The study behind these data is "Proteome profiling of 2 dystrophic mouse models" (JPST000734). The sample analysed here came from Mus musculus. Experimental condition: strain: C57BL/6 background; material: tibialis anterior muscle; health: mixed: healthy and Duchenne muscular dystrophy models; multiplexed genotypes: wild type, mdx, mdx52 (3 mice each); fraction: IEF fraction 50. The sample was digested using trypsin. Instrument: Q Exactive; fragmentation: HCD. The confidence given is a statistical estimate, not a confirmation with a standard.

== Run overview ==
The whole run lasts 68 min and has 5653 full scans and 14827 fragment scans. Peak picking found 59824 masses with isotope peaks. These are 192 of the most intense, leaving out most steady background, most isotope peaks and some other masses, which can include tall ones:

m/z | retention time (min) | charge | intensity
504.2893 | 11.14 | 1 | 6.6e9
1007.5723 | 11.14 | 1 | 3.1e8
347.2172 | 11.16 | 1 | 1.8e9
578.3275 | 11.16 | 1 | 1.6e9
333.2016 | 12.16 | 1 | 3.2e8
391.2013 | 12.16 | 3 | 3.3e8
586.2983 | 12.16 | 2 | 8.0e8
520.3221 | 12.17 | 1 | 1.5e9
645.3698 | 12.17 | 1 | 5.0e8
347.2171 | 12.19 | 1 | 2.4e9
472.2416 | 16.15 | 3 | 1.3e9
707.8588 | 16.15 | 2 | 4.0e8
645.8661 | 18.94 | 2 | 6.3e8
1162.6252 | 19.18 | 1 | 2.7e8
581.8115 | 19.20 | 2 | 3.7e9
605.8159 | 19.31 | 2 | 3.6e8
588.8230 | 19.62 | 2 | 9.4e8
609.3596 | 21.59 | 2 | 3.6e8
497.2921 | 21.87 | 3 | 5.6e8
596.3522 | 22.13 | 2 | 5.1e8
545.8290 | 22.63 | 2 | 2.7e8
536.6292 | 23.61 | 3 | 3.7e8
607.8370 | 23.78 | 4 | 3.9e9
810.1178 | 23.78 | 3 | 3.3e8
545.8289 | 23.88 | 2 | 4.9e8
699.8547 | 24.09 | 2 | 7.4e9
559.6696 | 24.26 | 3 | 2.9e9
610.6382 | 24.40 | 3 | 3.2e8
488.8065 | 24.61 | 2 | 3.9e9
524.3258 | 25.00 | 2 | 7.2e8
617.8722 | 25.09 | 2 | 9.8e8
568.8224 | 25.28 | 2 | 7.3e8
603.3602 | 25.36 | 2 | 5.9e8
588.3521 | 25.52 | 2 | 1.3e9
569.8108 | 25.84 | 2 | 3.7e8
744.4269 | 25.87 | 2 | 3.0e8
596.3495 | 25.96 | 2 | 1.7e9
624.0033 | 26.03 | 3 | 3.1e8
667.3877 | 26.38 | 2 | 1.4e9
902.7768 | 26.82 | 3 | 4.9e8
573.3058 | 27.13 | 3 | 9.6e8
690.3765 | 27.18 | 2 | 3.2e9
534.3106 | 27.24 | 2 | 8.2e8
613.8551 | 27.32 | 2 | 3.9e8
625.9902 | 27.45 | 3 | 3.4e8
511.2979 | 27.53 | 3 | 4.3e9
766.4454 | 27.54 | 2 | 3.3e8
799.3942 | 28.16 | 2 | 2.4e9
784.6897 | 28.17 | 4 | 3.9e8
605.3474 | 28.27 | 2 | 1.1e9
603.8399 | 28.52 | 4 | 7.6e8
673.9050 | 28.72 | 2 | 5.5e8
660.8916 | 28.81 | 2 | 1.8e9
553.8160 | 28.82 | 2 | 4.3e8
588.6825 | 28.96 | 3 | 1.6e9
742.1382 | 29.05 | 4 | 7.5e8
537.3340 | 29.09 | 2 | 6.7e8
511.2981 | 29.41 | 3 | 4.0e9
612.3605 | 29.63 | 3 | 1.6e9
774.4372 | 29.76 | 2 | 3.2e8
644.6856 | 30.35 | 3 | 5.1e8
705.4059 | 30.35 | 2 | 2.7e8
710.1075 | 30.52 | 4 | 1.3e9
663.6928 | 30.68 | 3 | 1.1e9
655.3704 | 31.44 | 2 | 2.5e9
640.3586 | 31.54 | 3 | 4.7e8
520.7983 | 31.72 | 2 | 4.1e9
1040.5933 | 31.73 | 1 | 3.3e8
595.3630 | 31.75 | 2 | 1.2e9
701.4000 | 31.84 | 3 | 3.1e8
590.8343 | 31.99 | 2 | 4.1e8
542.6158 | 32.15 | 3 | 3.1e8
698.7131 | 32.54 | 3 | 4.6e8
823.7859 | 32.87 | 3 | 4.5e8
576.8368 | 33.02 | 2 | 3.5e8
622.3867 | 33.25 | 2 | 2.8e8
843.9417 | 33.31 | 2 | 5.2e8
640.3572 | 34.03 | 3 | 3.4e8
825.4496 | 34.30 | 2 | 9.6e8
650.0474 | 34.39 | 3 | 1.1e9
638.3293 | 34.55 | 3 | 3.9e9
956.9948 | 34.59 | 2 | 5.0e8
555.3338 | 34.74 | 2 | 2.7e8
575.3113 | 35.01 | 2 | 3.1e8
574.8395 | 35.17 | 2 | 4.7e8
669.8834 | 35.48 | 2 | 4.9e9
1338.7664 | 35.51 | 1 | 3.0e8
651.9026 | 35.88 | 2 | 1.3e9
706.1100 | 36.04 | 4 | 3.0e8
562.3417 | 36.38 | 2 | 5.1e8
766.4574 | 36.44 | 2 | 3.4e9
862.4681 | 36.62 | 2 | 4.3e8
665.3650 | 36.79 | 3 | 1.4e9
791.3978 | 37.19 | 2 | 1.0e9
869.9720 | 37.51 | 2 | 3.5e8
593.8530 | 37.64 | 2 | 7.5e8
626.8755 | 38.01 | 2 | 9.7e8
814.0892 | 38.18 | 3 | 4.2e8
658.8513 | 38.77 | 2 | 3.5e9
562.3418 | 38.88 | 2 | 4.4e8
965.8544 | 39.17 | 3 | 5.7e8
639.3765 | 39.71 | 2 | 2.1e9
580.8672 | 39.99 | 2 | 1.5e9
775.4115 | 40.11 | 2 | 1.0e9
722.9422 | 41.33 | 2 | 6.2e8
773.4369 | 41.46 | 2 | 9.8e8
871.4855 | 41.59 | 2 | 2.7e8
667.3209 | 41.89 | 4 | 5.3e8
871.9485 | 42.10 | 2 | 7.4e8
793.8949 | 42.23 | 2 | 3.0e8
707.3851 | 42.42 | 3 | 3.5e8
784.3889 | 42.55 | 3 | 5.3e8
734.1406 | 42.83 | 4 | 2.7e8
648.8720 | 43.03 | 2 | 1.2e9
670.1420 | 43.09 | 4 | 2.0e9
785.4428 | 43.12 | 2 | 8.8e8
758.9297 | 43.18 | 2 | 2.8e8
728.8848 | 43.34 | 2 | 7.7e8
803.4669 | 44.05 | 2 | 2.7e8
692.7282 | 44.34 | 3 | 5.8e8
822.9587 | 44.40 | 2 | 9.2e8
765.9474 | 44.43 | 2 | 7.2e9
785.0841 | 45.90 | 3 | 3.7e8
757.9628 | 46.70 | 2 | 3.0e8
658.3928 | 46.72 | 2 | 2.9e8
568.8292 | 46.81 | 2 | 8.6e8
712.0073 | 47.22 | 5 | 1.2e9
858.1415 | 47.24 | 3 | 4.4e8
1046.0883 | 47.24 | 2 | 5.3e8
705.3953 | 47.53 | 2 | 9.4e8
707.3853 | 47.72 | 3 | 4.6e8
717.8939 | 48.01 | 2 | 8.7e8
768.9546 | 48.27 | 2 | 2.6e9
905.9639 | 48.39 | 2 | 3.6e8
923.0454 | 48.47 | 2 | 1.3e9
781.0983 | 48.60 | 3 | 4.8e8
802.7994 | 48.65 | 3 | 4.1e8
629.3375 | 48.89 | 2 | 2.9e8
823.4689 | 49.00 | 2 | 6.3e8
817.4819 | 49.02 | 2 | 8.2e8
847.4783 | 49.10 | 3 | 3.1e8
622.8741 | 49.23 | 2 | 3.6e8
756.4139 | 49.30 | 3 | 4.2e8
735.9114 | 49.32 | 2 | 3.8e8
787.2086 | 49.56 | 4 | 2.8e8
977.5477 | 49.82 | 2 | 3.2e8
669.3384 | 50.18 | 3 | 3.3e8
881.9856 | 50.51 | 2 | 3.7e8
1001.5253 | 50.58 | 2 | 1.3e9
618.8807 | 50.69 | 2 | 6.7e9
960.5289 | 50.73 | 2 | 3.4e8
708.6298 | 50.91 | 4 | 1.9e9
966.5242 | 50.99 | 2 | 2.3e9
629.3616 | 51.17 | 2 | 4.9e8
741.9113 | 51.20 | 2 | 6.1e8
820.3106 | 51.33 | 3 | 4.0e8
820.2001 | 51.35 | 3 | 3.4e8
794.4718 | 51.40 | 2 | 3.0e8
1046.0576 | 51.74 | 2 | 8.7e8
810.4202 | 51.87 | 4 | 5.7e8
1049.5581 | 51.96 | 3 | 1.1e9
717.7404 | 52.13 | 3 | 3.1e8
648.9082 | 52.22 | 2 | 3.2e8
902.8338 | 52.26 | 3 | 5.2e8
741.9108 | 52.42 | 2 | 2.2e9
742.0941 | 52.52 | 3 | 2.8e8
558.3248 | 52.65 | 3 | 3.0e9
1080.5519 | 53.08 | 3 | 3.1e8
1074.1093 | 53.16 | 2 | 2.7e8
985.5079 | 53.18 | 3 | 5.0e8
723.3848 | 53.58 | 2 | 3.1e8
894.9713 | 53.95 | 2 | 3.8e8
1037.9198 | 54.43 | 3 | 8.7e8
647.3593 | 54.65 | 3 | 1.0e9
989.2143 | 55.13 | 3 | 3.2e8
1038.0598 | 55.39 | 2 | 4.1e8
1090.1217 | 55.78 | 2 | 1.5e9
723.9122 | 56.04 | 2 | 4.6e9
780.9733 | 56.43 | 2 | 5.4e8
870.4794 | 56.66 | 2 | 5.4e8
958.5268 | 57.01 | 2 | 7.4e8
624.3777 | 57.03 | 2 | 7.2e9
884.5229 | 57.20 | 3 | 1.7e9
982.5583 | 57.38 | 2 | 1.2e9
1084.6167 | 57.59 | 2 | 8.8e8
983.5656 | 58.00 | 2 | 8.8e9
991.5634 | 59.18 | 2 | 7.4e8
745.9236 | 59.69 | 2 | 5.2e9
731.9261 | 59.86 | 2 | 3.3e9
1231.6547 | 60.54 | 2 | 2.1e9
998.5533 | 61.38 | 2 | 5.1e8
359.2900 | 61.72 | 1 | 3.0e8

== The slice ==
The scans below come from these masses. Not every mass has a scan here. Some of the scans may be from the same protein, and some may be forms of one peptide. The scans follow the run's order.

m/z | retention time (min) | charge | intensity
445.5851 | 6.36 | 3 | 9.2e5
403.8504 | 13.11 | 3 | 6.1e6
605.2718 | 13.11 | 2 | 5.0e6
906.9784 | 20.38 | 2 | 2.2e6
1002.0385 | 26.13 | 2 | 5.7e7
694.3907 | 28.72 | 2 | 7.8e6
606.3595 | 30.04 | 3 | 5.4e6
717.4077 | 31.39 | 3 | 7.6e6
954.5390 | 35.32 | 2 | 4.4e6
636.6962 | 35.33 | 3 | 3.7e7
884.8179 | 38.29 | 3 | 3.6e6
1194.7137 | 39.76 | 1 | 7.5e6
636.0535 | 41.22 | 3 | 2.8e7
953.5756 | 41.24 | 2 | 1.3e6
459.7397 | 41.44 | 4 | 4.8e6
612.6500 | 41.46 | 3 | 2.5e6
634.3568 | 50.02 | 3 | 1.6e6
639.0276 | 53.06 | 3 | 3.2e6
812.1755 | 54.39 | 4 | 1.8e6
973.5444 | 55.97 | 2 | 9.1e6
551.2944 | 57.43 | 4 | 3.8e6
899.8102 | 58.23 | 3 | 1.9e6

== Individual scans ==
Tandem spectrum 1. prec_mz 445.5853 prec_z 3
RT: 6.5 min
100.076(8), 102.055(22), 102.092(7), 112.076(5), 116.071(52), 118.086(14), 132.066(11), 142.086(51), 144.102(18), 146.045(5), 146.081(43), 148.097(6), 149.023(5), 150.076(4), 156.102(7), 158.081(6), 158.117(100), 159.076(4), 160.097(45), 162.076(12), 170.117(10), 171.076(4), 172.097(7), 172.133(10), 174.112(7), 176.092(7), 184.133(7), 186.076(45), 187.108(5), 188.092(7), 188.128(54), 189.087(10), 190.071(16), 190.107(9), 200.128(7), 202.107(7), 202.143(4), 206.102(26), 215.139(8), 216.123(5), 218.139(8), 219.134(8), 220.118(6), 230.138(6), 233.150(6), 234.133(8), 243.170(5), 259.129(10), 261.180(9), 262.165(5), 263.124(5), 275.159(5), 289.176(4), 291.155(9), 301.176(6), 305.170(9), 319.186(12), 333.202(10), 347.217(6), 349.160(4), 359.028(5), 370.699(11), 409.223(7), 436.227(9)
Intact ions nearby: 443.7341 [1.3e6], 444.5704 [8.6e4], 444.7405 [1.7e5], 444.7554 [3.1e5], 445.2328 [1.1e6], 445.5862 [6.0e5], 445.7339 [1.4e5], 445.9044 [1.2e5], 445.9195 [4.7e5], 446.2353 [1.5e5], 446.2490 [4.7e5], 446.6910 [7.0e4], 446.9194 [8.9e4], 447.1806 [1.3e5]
Peak assignments: none
Putative peptide: no peptide assigned

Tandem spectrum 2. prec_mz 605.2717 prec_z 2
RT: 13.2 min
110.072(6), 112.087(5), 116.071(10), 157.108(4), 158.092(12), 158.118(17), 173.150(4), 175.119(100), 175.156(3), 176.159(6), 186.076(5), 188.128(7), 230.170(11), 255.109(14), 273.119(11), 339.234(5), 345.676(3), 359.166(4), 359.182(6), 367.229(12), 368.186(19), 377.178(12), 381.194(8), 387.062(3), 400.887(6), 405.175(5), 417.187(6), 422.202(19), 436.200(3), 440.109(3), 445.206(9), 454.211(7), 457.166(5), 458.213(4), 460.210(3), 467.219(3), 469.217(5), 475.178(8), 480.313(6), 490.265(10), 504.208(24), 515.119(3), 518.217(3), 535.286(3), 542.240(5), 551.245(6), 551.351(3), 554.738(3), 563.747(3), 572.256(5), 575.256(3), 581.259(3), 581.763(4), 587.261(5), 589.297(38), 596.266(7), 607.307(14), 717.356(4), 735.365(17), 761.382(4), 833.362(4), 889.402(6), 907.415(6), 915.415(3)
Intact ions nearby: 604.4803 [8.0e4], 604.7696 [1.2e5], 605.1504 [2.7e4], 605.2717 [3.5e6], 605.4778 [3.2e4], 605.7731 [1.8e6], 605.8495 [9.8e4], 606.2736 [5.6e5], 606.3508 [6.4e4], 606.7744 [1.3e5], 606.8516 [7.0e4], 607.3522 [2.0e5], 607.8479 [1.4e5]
Peak assignments: {"imm(H)": 110.072, "imm(R-NH3)": 112.087, "y1-H2O": 157.108, "y1-NH3": 158.092, "y1": 175.119, "intact tag": 230.170, "y2-NH3": 273.119, "a1": 339.234, "y3-H2O": 359.166, "b1": 367.229, "y3": 377.178, "b5++": 417.187, "y4-NH3": 475.178, "b2": 480.313, "b7++": 518.217, "b3": 551.351, "prec-H2O++": 596.266, "b5": 833.362}
Putative peptide: [+229.1629]-HIAEDSDR with a calcium ion in place of two protons (+37.947 Da); the site is not settled
Estimated confidence: 90%
Source protein: Tropomyosin beta chain (Tpm2, P58774)

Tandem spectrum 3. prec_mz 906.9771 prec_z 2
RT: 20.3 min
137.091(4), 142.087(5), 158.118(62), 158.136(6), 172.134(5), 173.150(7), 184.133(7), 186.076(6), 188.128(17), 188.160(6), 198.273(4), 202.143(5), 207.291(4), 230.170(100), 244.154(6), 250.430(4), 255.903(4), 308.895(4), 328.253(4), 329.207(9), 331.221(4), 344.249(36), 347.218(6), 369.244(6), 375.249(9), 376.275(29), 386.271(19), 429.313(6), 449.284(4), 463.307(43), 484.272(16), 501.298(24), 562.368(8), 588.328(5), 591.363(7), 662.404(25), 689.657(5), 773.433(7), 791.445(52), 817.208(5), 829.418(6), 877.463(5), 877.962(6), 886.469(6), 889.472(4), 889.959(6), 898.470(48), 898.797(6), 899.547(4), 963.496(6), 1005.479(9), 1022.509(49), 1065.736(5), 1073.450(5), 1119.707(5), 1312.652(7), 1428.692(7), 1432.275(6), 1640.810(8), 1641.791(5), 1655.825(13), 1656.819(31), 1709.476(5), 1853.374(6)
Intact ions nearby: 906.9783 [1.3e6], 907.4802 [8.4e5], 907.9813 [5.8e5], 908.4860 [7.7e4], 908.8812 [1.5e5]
Peak assignments: none
Putative peptide: no reliable match

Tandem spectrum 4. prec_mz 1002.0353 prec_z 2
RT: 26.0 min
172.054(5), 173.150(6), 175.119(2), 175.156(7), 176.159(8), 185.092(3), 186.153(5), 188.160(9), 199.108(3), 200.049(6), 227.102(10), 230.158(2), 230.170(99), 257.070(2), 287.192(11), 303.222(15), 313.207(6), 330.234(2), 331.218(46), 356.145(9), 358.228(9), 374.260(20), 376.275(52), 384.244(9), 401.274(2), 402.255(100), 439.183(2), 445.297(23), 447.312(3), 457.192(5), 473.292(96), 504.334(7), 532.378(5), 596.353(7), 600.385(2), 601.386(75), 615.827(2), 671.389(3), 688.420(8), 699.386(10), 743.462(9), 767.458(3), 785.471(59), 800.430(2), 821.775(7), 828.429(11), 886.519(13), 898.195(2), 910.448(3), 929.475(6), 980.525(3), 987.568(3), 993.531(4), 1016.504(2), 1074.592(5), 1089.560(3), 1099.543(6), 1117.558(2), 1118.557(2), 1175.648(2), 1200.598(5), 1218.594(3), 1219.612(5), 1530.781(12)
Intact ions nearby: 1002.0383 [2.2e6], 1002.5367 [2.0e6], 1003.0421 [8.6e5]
Peak assignments: {"int. PS": 185.092, "int. TP": 199.108, "int. PE": 227.102, "intact tag": 230.170, "a1": 303.222, "b1": 331.218, "int. PEE": 356.145, "a2": 374.260, "y1": 376.275, "b2-H2O": 384.244, "b2": 402.255, "a3": 445.297, "int. PEET": 457.192, "b3": 473.292, "y2": 504.334, "y3": 601.386, "y4-NH3": 671.389, "y4": 688.420, "b5": 699.386, "y5-H2O": 767.458, "y5": 785.471, "a6": 800.430, "b6": 828.429, "y6": 886.519, "b7": 929.475, "y7": 987.568, "prec-NH3++": 993.531, "b8": 1016.504, "y8": 1074.592, "a9": 1089.560, "b9-H2O": 1099.543, "b9": 1117.558, "b9 13C": 1118.557, "y9": 1175.648, "b10-H2O": 1200.598, "b10": 1218.594, "y12": 1530.781}
Putative peptide: [+229.1629]-TAAPEETSTTPSPQK[+229.1629]
Estimated confidence: 99%
Source protein: Nascent polypeptide-associated complex subunit alpha, muscle-specific form (Naca, P70670)

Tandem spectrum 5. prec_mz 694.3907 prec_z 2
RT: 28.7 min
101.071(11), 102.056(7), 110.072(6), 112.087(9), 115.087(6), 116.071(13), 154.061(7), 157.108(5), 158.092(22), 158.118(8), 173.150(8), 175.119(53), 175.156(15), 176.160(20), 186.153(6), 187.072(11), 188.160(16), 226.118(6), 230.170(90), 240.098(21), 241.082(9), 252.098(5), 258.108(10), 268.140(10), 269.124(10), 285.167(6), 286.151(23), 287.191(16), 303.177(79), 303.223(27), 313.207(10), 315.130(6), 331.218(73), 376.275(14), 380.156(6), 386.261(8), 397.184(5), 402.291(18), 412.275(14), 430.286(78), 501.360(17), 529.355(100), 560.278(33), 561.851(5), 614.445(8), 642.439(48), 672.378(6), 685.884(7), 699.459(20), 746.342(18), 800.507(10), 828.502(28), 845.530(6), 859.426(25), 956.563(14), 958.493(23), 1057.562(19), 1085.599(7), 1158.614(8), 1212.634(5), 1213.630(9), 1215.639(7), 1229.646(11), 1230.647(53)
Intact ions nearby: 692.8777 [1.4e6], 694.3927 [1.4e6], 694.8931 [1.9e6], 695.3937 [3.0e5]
Peak assignments: {"imm(Q)": 101.071, "imm(E)": 102.056, "imm(R-NH3)": 112.087, "y1-H2O": 157.108, "y1-NH3": 158.092, "y1": 175.119, "int. GE": 187.072, "intact tag": 230.170, "int. EQ-H2O": 240.098, "int. EQ": 258.108, "y2-H2O": 285.167, "y2-NH3": 286.151, "y2": 303.177, "a1": 303.223, "int. GEQ": 315.130, "b1": 331.218, "a2": 402.291, "b2-H2O": 412.275, "b2": 430.286, "a3": 501.360, "b3": 529.355, "y4": 560.278, "a4": 614.445, "b4": 642.439, "b5": 699.459, "y6": 746.342, "a6": 800.507, "b6": 828.502, "y7": 859.426, "b7": 956.563, "y8": 958.493, "y9": 1057.562, "b8": 1085.599}
Putative peptide: [+229.1629]-TVVIGEQEQR
Estimated confidence: 99%
Source protein: Protein prune homolog 2 (Prune2, Q52KR3)

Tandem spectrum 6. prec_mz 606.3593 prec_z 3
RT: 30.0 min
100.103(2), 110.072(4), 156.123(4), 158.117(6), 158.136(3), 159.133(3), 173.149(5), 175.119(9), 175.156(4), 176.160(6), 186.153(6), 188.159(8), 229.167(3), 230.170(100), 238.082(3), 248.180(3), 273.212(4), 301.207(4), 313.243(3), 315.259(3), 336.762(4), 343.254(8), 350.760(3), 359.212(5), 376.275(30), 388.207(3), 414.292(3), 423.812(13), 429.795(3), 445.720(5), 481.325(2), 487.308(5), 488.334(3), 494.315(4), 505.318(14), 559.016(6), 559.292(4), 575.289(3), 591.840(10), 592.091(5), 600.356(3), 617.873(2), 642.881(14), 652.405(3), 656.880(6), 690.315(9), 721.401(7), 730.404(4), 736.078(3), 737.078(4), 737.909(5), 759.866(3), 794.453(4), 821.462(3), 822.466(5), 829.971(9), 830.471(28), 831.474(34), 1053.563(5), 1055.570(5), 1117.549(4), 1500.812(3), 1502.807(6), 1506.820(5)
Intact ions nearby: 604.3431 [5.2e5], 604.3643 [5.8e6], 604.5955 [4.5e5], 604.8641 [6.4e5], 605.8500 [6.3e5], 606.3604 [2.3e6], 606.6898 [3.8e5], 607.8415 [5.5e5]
Peak assignments: {"intact tag": 230.170, "a1": 315.259, "b1": 343.254, "b2++": 350.760, "y1": 376.275, "b4++": 429.795, "y2-H2O": 487.308, "b5++": 494.315, "y2": 505.318, "prec-H2O+++": 600.356, "b8++": 656.880, "b9++": 721.401, "y9++": 737.909, "y8": 1117.549}
Putative peptide: [+229.1629]-LK[+229.1629]GTED[-18.0106]EVEK[+229.1629]
Estimated confidence: 80%
Could also be: [+229.1629]-LK[+229.1629]GTEDE[-18.0106]VEK[+229.1629] - 5%
Source protein: Tropomyosin beta chain (Tpm2, P58774)

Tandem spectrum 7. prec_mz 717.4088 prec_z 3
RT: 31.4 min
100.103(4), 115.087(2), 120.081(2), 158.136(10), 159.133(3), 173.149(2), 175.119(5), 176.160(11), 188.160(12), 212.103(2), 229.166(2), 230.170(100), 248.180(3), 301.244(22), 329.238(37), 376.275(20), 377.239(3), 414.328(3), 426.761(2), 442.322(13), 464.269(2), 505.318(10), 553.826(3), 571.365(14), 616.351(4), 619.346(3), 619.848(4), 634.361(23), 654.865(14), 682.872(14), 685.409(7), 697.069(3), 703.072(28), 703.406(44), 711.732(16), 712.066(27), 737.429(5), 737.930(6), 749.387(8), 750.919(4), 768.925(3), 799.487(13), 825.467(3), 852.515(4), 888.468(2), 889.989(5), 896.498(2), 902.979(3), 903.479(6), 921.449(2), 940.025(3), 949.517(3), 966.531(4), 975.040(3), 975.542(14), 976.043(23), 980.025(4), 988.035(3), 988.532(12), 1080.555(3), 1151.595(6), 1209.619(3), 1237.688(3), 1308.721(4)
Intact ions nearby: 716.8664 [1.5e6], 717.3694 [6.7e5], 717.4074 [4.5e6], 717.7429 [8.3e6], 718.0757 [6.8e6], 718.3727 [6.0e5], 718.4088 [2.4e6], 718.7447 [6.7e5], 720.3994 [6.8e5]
Peak assignments: {"intact tag": 230.170, "a1": 301.244, "b1": 329.238, "y1": 376.275, "a2": 414.328, "b2": 442.322, "y2": 505.318, "y5++": 553.826, "b3": 571.365, "y3-H2O": 616.351, "y6++": 619.346, "y6++ 13C": 619.848, "y3": 634.361, "y7++": 654.865, "prec-NH3+++": 711.732, "prec-NH3+++ 13C": 712.066, "y4": 749.387, "b5-NH3": 825.467, "b6-NH3": 896.498, "y11-NH3++": 902.979, "y11-NH3++ 13C": 903.479, "y6": 1237.688, "y7": 1308.721}
Putative peptide: [+229.1629]-VIEN[+0.9840]RAMK[+229.1629]DEEK[+229.1629]
Estimated confidence: 85%
Source protein: Tropomyosin beta chain (Tpm2, P58774) (or a close relative)

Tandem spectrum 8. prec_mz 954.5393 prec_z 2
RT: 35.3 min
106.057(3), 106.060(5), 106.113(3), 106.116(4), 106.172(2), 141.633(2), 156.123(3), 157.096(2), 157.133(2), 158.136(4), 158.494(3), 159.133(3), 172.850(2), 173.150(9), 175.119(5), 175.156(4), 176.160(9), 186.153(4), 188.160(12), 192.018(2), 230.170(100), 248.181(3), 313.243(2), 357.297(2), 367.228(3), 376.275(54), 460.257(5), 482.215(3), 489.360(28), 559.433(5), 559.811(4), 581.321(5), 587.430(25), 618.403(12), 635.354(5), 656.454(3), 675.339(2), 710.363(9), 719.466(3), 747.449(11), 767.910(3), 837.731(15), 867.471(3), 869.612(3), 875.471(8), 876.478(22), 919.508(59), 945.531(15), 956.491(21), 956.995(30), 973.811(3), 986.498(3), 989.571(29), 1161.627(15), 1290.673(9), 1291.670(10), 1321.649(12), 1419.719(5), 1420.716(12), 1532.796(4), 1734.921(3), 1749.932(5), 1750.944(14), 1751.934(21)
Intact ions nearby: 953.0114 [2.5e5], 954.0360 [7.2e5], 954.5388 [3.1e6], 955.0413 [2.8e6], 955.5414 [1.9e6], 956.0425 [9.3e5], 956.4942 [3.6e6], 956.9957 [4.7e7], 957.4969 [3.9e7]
Peak assignments: {"intact tag": 230.170, "y1": 376.275, "y2": 489.360, "a1": 559.433, "b6++": 581.321, "b1": 587.430, "y3": 618.403, "b8++": 710.363, "a2": 719.466, "b2": 747.449, "y5": 876.478, "b4": 919.508, "prec-H2O++": 945.531, "y6": 989.571, "b6": 1161.627, "b7": 1290.673, "b7 13C": 1291.670, "y9": 1321.649, "b8": 1419.719, "b9": 1532.796}
Putative peptide: [+229.1629]-K[+229.1629]C[+57.0215]GDLEEELK[+229.1629]
Estimated confidence: 99%
Source protein: Tropomyosin beta chain (Tpm2, P58774) (or a close relative)

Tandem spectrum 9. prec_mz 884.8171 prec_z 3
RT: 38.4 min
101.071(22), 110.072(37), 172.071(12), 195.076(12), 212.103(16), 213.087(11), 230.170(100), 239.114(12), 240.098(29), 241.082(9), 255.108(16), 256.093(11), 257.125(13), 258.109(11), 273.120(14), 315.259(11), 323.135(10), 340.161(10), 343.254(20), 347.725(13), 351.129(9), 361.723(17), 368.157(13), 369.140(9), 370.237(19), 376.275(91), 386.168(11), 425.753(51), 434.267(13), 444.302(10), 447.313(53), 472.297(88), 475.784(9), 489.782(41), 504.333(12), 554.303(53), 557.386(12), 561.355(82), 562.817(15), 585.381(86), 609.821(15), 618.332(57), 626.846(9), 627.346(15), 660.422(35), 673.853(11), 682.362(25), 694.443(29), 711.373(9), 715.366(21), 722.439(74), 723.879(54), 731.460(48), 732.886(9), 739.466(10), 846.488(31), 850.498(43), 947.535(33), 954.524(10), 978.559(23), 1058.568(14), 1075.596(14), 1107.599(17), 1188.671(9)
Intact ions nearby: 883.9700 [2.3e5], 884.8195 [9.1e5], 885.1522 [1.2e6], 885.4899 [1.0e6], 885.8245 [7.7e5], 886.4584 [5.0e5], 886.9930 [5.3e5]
Peak assignments: {"imm(Q)": 101.071, "imm(H)": 110.072, "intact tag": 230.170, "int. QE-H2O": 240.098, "int. QQ": 257.125, "int. QE": 258.109, "a1": 315.259, "b1": 343.254, "b4++": 361.723, "int. QQE-H2O": 368.157, "y1": 376.275, "int. QQE": 386.168, "b5++": 425.753, "a2": 444.302, "y2": 447.313, "b2": 472.297, "b6++": 489.782, "b7++": 554.303, "a3": 557.386, "y3": 561.355, "b3": 585.381, "b8-NH3++": 609.821, "b8++": 618.332, "y4": 660.422, "b9-NH3++": 673.853, "b9++": 682.362, "a4": 694.443, "b4": 722.439, "b10-H2O++": 723.879, "y5": 731.460, "b10++": 732.886, "y6": 846.488, "b5": 850.498, "y7": 947.535, "b6": 978.559, "y8-NH3": 1058.568, "y8": 1075.596, "b7": 1107.599, "y9": 1188.671}
Putative peptide: [+229.1629]-LELHQQEQQTLQTDAVNAK[+229.1629]
Estimated confidence: 99%
Source protein: Transmembrane and coiled-coil domain protein 3 (Tmcc3, Q8R310)

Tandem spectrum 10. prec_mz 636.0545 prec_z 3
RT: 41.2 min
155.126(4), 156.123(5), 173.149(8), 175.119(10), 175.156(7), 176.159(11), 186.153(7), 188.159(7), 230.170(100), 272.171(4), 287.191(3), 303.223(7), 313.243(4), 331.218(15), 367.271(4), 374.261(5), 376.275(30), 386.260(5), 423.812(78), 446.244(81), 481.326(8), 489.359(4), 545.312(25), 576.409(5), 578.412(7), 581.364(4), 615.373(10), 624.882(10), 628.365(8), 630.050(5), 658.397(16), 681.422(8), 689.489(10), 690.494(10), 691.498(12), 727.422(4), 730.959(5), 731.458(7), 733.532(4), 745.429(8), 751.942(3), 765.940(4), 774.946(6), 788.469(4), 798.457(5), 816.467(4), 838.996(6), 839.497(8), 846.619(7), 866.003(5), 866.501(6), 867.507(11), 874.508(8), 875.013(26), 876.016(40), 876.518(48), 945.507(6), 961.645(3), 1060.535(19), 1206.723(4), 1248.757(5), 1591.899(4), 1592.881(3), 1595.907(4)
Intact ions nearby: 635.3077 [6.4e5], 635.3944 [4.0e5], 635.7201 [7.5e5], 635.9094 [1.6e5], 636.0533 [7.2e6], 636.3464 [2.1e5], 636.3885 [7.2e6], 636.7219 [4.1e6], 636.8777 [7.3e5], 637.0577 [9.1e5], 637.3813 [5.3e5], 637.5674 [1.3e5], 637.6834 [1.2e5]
Peak assignments: {"intact tag": 230.170, "a1": 303.223, "b1": 331.218, "y2++": 367.271, "y1": 376.275, "y3++": 423.812, "b2": 446.244, "y4++": 481.326, "b3": 545.312, "y6++": 581.364, "y7++": 624.882, "prec-H2O+++": 630.050, "b4": 658.397, "y8++": 681.422, "b5-H2O": 727.422, "y9++": 730.959, "y9++ 13C": 731.458, "y2": 733.532, "b5": 745.429, "b10++": 765.940, "y10++": 788.469, "b6-H2O": 798.457, "b6": 816.467, "y3": 846.619, "b7": 945.507, "y4": 961.645, "b8": 1060.535, "y7": 1248.757}
Putative peptide: [+229.1629]-TDVLSAEDIK[+229.1629]K[+229.1629]
Estimated confidence: 99%
Source protein: Parvalbumin alpha (Pvalb, P32848)

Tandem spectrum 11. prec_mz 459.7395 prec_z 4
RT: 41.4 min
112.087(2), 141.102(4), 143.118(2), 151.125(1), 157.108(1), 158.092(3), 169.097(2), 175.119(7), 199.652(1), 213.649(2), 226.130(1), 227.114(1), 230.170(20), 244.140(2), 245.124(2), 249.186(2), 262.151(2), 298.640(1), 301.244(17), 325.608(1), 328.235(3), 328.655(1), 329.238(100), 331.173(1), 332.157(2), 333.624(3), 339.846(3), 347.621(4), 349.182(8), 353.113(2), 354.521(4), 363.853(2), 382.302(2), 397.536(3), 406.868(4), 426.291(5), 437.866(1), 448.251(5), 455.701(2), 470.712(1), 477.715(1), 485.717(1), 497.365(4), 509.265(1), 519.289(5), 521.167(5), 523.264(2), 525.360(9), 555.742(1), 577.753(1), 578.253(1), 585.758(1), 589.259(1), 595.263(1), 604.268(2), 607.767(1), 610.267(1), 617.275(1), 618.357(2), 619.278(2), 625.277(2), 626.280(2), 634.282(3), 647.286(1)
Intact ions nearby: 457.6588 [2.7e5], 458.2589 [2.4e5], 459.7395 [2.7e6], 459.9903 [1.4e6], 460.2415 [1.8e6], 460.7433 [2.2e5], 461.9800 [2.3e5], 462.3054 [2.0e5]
Peak assignments: {"imm(R-NH3)": 112.087, "int. PA-CO": 141.102, "y1-H2O": 157.108, "y1-NH3": 158.092, "int. PA": 169.097, "y1": 175.119, "intact tag": 230.170, "y2-H2O": 244.140, "y2-NH3": 245.124, "y2": 262.151, "a1": 301.244, "b1": 329.238, "y3-H2O": 331.173, "y3-NH3": 332.157, "y3": 349.182, "b2": 426.291, "y4": 448.251, "a3": 497.365, "y5": 519.289, "b3": 525.360, "y11++": 607.767, "y6": 618.357, "y12-H2O++": 647.286}
Putative peptide: [+229.1629]-VPVPAETQEVAVSSR and a calcium ion in place of two protons (+37.947 Da), position not fixed by the fragments
Estimated confidence: 90%
Source protein: Nascent polypeptide-associated complex subunit alpha, muscle-specific form (Naca, P70670)

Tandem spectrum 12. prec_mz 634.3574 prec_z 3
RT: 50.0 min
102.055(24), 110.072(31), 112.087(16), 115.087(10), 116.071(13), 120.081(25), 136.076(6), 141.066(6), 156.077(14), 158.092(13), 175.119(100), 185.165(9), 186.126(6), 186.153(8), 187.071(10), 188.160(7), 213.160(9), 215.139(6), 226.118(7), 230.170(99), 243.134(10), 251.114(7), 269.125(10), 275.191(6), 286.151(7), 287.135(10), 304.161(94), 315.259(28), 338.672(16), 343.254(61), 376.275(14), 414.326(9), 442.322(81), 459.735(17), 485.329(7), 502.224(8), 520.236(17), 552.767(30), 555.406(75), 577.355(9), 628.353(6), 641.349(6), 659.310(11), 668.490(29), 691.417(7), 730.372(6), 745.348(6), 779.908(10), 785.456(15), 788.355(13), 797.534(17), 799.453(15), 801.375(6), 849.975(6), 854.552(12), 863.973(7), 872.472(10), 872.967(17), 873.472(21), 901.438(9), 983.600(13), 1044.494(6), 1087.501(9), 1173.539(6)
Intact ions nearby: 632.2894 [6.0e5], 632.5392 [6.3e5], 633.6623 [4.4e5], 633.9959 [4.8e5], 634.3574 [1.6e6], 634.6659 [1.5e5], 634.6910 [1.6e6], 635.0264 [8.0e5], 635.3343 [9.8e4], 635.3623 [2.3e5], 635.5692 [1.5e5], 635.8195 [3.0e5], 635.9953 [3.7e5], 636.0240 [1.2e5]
Peak assignments: {"imm(E)": 102.055, "imm(R-NH3)": 112.087, "y1-NH3": 158.092, "y1": 175.119, "int. VI-CO": 185.165, "int. EG": 187.071, "int. VI": 213.160, "int. LE-CO": 215.139, "intact tag": 230.170, "int. LE": 243.134, "y2-H2O": 286.151, "y2-NH3": 287.135, "y2": 304.161, "a1": 315.259, "y5++": 338.672, "b1": 343.254, "a2": 414.326, "b2": 442.322, "y7++": 459.735, "y4-H2O": 502.224, "y4": 520.236, "y9++": 552.767, "b3": 555.406, "prec-H2O+++": 628.353, "y5-NH3": 659.310, "b4": 668.490, "b10++": 691.417, "y12++": 730.372, "y13++": 779.908, "y6-NH3": 788.355, "b5": 797.534, "b12++": 799.453, "b6": 854.552, "b13++": 863.973, "y7-NH3": 901.438, "b7": 983.600, "y9-NH3": 1087.501}
Putative peptide: [+229.1629]-LVILEGELERSEER
Estimated confidence: 99%
Source protein: Tropomyosin beta chain (Tpm2, P58774)

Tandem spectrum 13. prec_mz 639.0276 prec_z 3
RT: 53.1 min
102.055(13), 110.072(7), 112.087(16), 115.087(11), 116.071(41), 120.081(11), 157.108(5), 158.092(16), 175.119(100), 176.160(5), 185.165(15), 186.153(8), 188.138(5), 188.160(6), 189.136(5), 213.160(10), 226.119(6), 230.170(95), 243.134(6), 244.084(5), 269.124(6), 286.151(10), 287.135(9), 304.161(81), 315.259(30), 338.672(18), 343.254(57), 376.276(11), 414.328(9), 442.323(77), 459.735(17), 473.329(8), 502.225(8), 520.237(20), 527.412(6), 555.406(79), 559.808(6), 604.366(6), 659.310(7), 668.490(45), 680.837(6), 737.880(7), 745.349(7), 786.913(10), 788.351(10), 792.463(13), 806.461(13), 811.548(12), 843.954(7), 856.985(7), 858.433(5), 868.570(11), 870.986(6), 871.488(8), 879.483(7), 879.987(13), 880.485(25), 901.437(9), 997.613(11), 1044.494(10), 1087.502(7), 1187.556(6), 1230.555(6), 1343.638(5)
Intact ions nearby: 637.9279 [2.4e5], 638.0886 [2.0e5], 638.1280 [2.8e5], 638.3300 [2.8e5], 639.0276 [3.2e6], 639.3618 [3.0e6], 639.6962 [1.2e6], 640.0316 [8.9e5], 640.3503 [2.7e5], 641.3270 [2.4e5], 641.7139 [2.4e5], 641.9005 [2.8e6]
Against scan 12, this peptide measures about 14.01 Da heavier. Recurring here: scan 12's b2, b3, b4, y1, y2, y4, y5++ and y7++. Moved by the same mass, divided by the ion's charge: scan 12's b5 to 811.548, b6 to 868.570, b7 to 997.613, b12++ to 806.461, b13++ to 870.986.
Peak assignments: {"imm(E)": 102.055, "imm(R-NH3)": 112.087, "y1-H2O": 157.108, "y1-NH3": 158.092, "y1": 175.119, "int. VI-CO": 185.165, "int. VI": 213.160, "intact tag": 230.170, "int. EL": 243.134, "y2-H2O": 286.151, "y2-NH3": 287.135, "y2": 304.161, "a1": 315.259, "y5++": 338.672, "b1": 343.254, "a2": 414.328, "b2": 442.323, "y7++": 459.735, "y4-H2O": 502.225, "y4": 520.237, "a3": 527.412, "b3": 555.406, "y5-NH3": 659.310, "b4": 668.490, "y11++": 680.837, "y13++": 786.913, "y6-NH3": 788.351, "b12++": 806.461, "b5": 811.548, "b6": 868.570, "b13++": 870.986, "b13++ 13C": 871.488, "y7-NH3": 901.437, "b7": 997.613, "y9-NH3": 1087.502, "y10-NH3": 1230.555, "y11-NH3": 1343.638}
Putative peptide: [+229.1629]-LVILE[+14.0157]GELERSEER
Estimated confidence: 90%
Source protein: Tropomyosin beta chain (Tpm2, P58774)

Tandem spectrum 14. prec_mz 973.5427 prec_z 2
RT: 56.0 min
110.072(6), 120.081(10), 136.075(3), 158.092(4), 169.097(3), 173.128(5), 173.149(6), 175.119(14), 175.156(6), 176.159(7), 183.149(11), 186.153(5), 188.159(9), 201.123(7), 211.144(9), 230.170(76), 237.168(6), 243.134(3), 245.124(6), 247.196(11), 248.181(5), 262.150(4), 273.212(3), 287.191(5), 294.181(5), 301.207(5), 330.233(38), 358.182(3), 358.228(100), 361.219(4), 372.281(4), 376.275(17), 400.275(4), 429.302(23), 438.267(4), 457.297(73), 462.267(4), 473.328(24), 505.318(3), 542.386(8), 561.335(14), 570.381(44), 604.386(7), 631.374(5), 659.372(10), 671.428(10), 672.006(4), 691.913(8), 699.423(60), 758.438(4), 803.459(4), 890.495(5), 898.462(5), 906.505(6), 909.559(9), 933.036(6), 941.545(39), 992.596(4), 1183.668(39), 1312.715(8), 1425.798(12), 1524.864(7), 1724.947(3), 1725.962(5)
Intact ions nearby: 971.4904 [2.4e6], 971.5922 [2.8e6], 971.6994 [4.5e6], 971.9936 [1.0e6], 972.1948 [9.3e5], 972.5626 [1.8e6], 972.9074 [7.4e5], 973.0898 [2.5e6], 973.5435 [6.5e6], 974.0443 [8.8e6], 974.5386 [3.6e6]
Peak assignments: {"y1-NH3": 158.092, "int. SL-CO": 173.128, "y1": 175.119, "int. PL-CO": 183.149, "int. SL": 201.123, "int. PL": 211.144, "intact tag": 230.170, "int. LE": 243.134, "y2-NH3": 245.124, "y2": 262.150, "a1": 330.233, "int. PLM[+15.9949]": 358.182, "b1": 358.228, "y3": 361.219, "a2": 429.302, "b2": 457.297, "y4": 462.267, "a3": 542.386, "y5": 561.335, "b3": 570.381, "a4": 671.428, "b4": 699.423, "y7": 803.459, "y8": 890.495, "b6": 909.559, "prec-CH4SO++": 941.545, "b7-CH4SO": 992.596, "y11-CH4SO": 1183.668, "y12-CH4SO": 1312.715, "y13-CH4SO": 1425.798, "y14-CH4SO": 1524.864}
Putative peptide: [+229.1629]-QVLEPLM[+15.9949]SLEVTVSR
Estimated confidence: 99%
Source protein: Ribosome-releasing factor 2, mitochondrial (Gfm2, Q8R2Q4)

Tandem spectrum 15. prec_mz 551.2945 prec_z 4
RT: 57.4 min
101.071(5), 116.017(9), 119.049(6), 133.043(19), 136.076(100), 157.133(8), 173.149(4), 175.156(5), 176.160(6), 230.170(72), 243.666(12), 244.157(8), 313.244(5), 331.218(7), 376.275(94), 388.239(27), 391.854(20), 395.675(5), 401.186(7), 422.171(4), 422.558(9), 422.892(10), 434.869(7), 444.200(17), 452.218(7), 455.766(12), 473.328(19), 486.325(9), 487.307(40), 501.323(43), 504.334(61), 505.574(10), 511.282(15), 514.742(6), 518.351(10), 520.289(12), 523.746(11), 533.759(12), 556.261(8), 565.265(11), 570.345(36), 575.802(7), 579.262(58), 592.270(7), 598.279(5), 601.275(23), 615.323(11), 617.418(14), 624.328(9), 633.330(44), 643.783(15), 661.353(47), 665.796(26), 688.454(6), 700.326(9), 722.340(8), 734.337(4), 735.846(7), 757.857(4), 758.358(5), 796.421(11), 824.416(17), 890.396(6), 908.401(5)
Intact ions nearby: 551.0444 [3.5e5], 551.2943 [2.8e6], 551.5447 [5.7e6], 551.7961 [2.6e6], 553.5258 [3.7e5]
Peak assignments: none
Putative peptide: unassigned

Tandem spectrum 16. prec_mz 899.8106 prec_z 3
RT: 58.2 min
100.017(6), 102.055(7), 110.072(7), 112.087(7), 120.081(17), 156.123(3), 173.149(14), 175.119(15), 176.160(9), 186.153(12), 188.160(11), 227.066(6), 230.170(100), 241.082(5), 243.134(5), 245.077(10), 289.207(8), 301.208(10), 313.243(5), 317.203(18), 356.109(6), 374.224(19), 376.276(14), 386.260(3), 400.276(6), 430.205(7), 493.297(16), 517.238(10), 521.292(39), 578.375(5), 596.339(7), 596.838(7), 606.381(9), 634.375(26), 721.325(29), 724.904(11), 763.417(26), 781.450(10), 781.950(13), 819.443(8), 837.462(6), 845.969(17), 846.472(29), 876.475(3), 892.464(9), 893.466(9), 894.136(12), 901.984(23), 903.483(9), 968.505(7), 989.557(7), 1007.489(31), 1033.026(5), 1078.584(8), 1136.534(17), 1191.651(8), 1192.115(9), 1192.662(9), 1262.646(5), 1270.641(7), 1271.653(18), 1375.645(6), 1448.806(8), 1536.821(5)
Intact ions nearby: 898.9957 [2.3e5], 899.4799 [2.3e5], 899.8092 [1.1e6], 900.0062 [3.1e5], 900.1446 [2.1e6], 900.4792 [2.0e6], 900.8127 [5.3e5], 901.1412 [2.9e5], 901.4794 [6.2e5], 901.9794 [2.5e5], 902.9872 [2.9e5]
Peak assignments: {"imm(E)": 102.055, "imm(R-NH3)": 112.087, "imm(F)": 120.081, "y1": 175.119, "int. ED-H2O": 227.066, "intact tag": 230.170, "int. IE": 243.134, "int. ED": 245.077, "a1": 289.207, "b1": 317.203, "b2": 374.224, "y4": 430.205, "a3": 493.297, "y5": 517.238, "b3": 521.292, "y9++": 596.339, "y9++ 13C": 596.838, "a4": 606.381, "b4": 634.375, "y7": 721.325, "y12++": 724.904, "b5": 763.417, "y13++": 781.450, "y13++ 13C": 781.950, "y14-NH3++": 837.462, "y14++": 845.969, "y14++ 13C": 846.472, "b6": 892.464, "b6 13C": 893.466, "prec-NH3+++": 894.136, "y15++": 903.483, "b7": 1007.489, "y8": 1078.584, "b8": 1136.534, "b11-H2O": 1375.645, "y12": 1448.806}
Putative peptide: [+229.1629]-SGFIEEDELGSILK[+229.1629]GFSSD[-18.0106]AR
Estimated confidence: 70%
Could also be: [+229.1629]-SGFIEEDELGSILK[+229.1629]GFSS[-18.0106]DAR - 15%
Source protein: Parvalbumin alpha (Pvalb, P32848)

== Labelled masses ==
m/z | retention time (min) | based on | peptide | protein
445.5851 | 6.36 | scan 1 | unknown | -
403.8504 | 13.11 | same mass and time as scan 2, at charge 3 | [+229.1629]-HIAEDSDR, carrying a calcium ion in place of two protons (+37.947 Da) at an undetermined site | Tpm2
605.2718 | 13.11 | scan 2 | [+229.1629]-HIAEDSDR, carrying a calcium ion in place of two protons (+37.947 Da) at an undetermined site | Tpm2
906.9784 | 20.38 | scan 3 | unknown | -
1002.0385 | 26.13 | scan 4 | [+229.1629]-TAAPEETSTTPSPQK[+229.1629] | Naca
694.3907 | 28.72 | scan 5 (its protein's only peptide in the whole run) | [+229.1629]-TVVIGEQEQR | Prune2 (rests on one peptide)
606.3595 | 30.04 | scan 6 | [+229.1629]-LK[+229.1629]GTED[-18.0106]EVEK[+229.1629] (site uncertain) | Tpm2
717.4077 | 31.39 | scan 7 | [+229.1629]-VIEN[+0.9840]RAMK[+229.1629]DEEK[+229.1629] | Tpm2 (or a close relative)
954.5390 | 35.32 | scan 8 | [+229.1629]-K[+229.1629]C[+57.0215]GDLEEELK[+229.1629] | Tpm2 (or a close relative)
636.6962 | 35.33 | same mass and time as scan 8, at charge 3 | [+229.1629]-K[+229.1629]C[+57.0215]GDLEEELK[+229.1629] | Tpm2 (or a close relative)
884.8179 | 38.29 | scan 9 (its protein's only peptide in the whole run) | [+229.1629]-LELHQQEQQTLQTDAVNAK[+229.1629] | Tmcc3 (rests on one peptide)
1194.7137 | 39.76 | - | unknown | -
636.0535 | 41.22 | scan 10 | [+229.1629]-TDVLSAEDIK[+229.1629]K[+229.1629] | Pvalb
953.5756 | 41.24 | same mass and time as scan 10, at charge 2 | [+229.1629]-TDVLSAEDIK[+229.1629]K[+229.1629] | Pvalb
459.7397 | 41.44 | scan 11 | [+229.1629]-VPVPAETQEVAVSSR + a calcium ion in place of two protons (+37.947 Da) (site open) | Naca
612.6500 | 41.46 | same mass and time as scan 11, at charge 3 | [+229.1629]-VPVPAETQEVAVSSR, carrying a calcium ion in place of two protons (+37.947 Da) at an undetermined site | Naca
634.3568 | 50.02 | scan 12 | [+229.1629]-LVILEGELERSEER | Tpm2
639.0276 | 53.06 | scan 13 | [+229.1629]-LVILE[+14.0157]GELERSEER | Tpm2
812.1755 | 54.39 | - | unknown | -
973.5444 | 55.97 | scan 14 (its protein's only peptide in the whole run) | [+229.1629]-QVLEPLM[+15.9949]SLEVTVSR | Gfm2 (rests on one peptide)
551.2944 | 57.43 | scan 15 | unknown | -
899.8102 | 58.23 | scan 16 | [+229.1629]-SGFIEEDELGSILK[+229.1629]GFSSD[-18.0106]AR (site uncertain) | Pvalb

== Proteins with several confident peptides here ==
- Scans 2, 6, 7, 8, 12 and 13: 5 peptides of Tropomyosin beta chain (Tpm2, P58774). These scans cover residues 50-59, 129-140, 153-160, 169-182 and 189-198 of its 284 residues. 2 of the peptides could also come from a close relative.
- Scans 4 and 11: 2 peptides of Nascent polypeptide-associated complex subunit alpha, muscle-specific form (Naca, P70670). These scans cover residues 1292-1306 and 1529-1543 of its 2187 residues.
- Scans 10 and 16: 2 peptides of Parvalbumin alpha (Pvalb, P32848). These scans cover residues 4-14 and 56-76 of its 110 residues.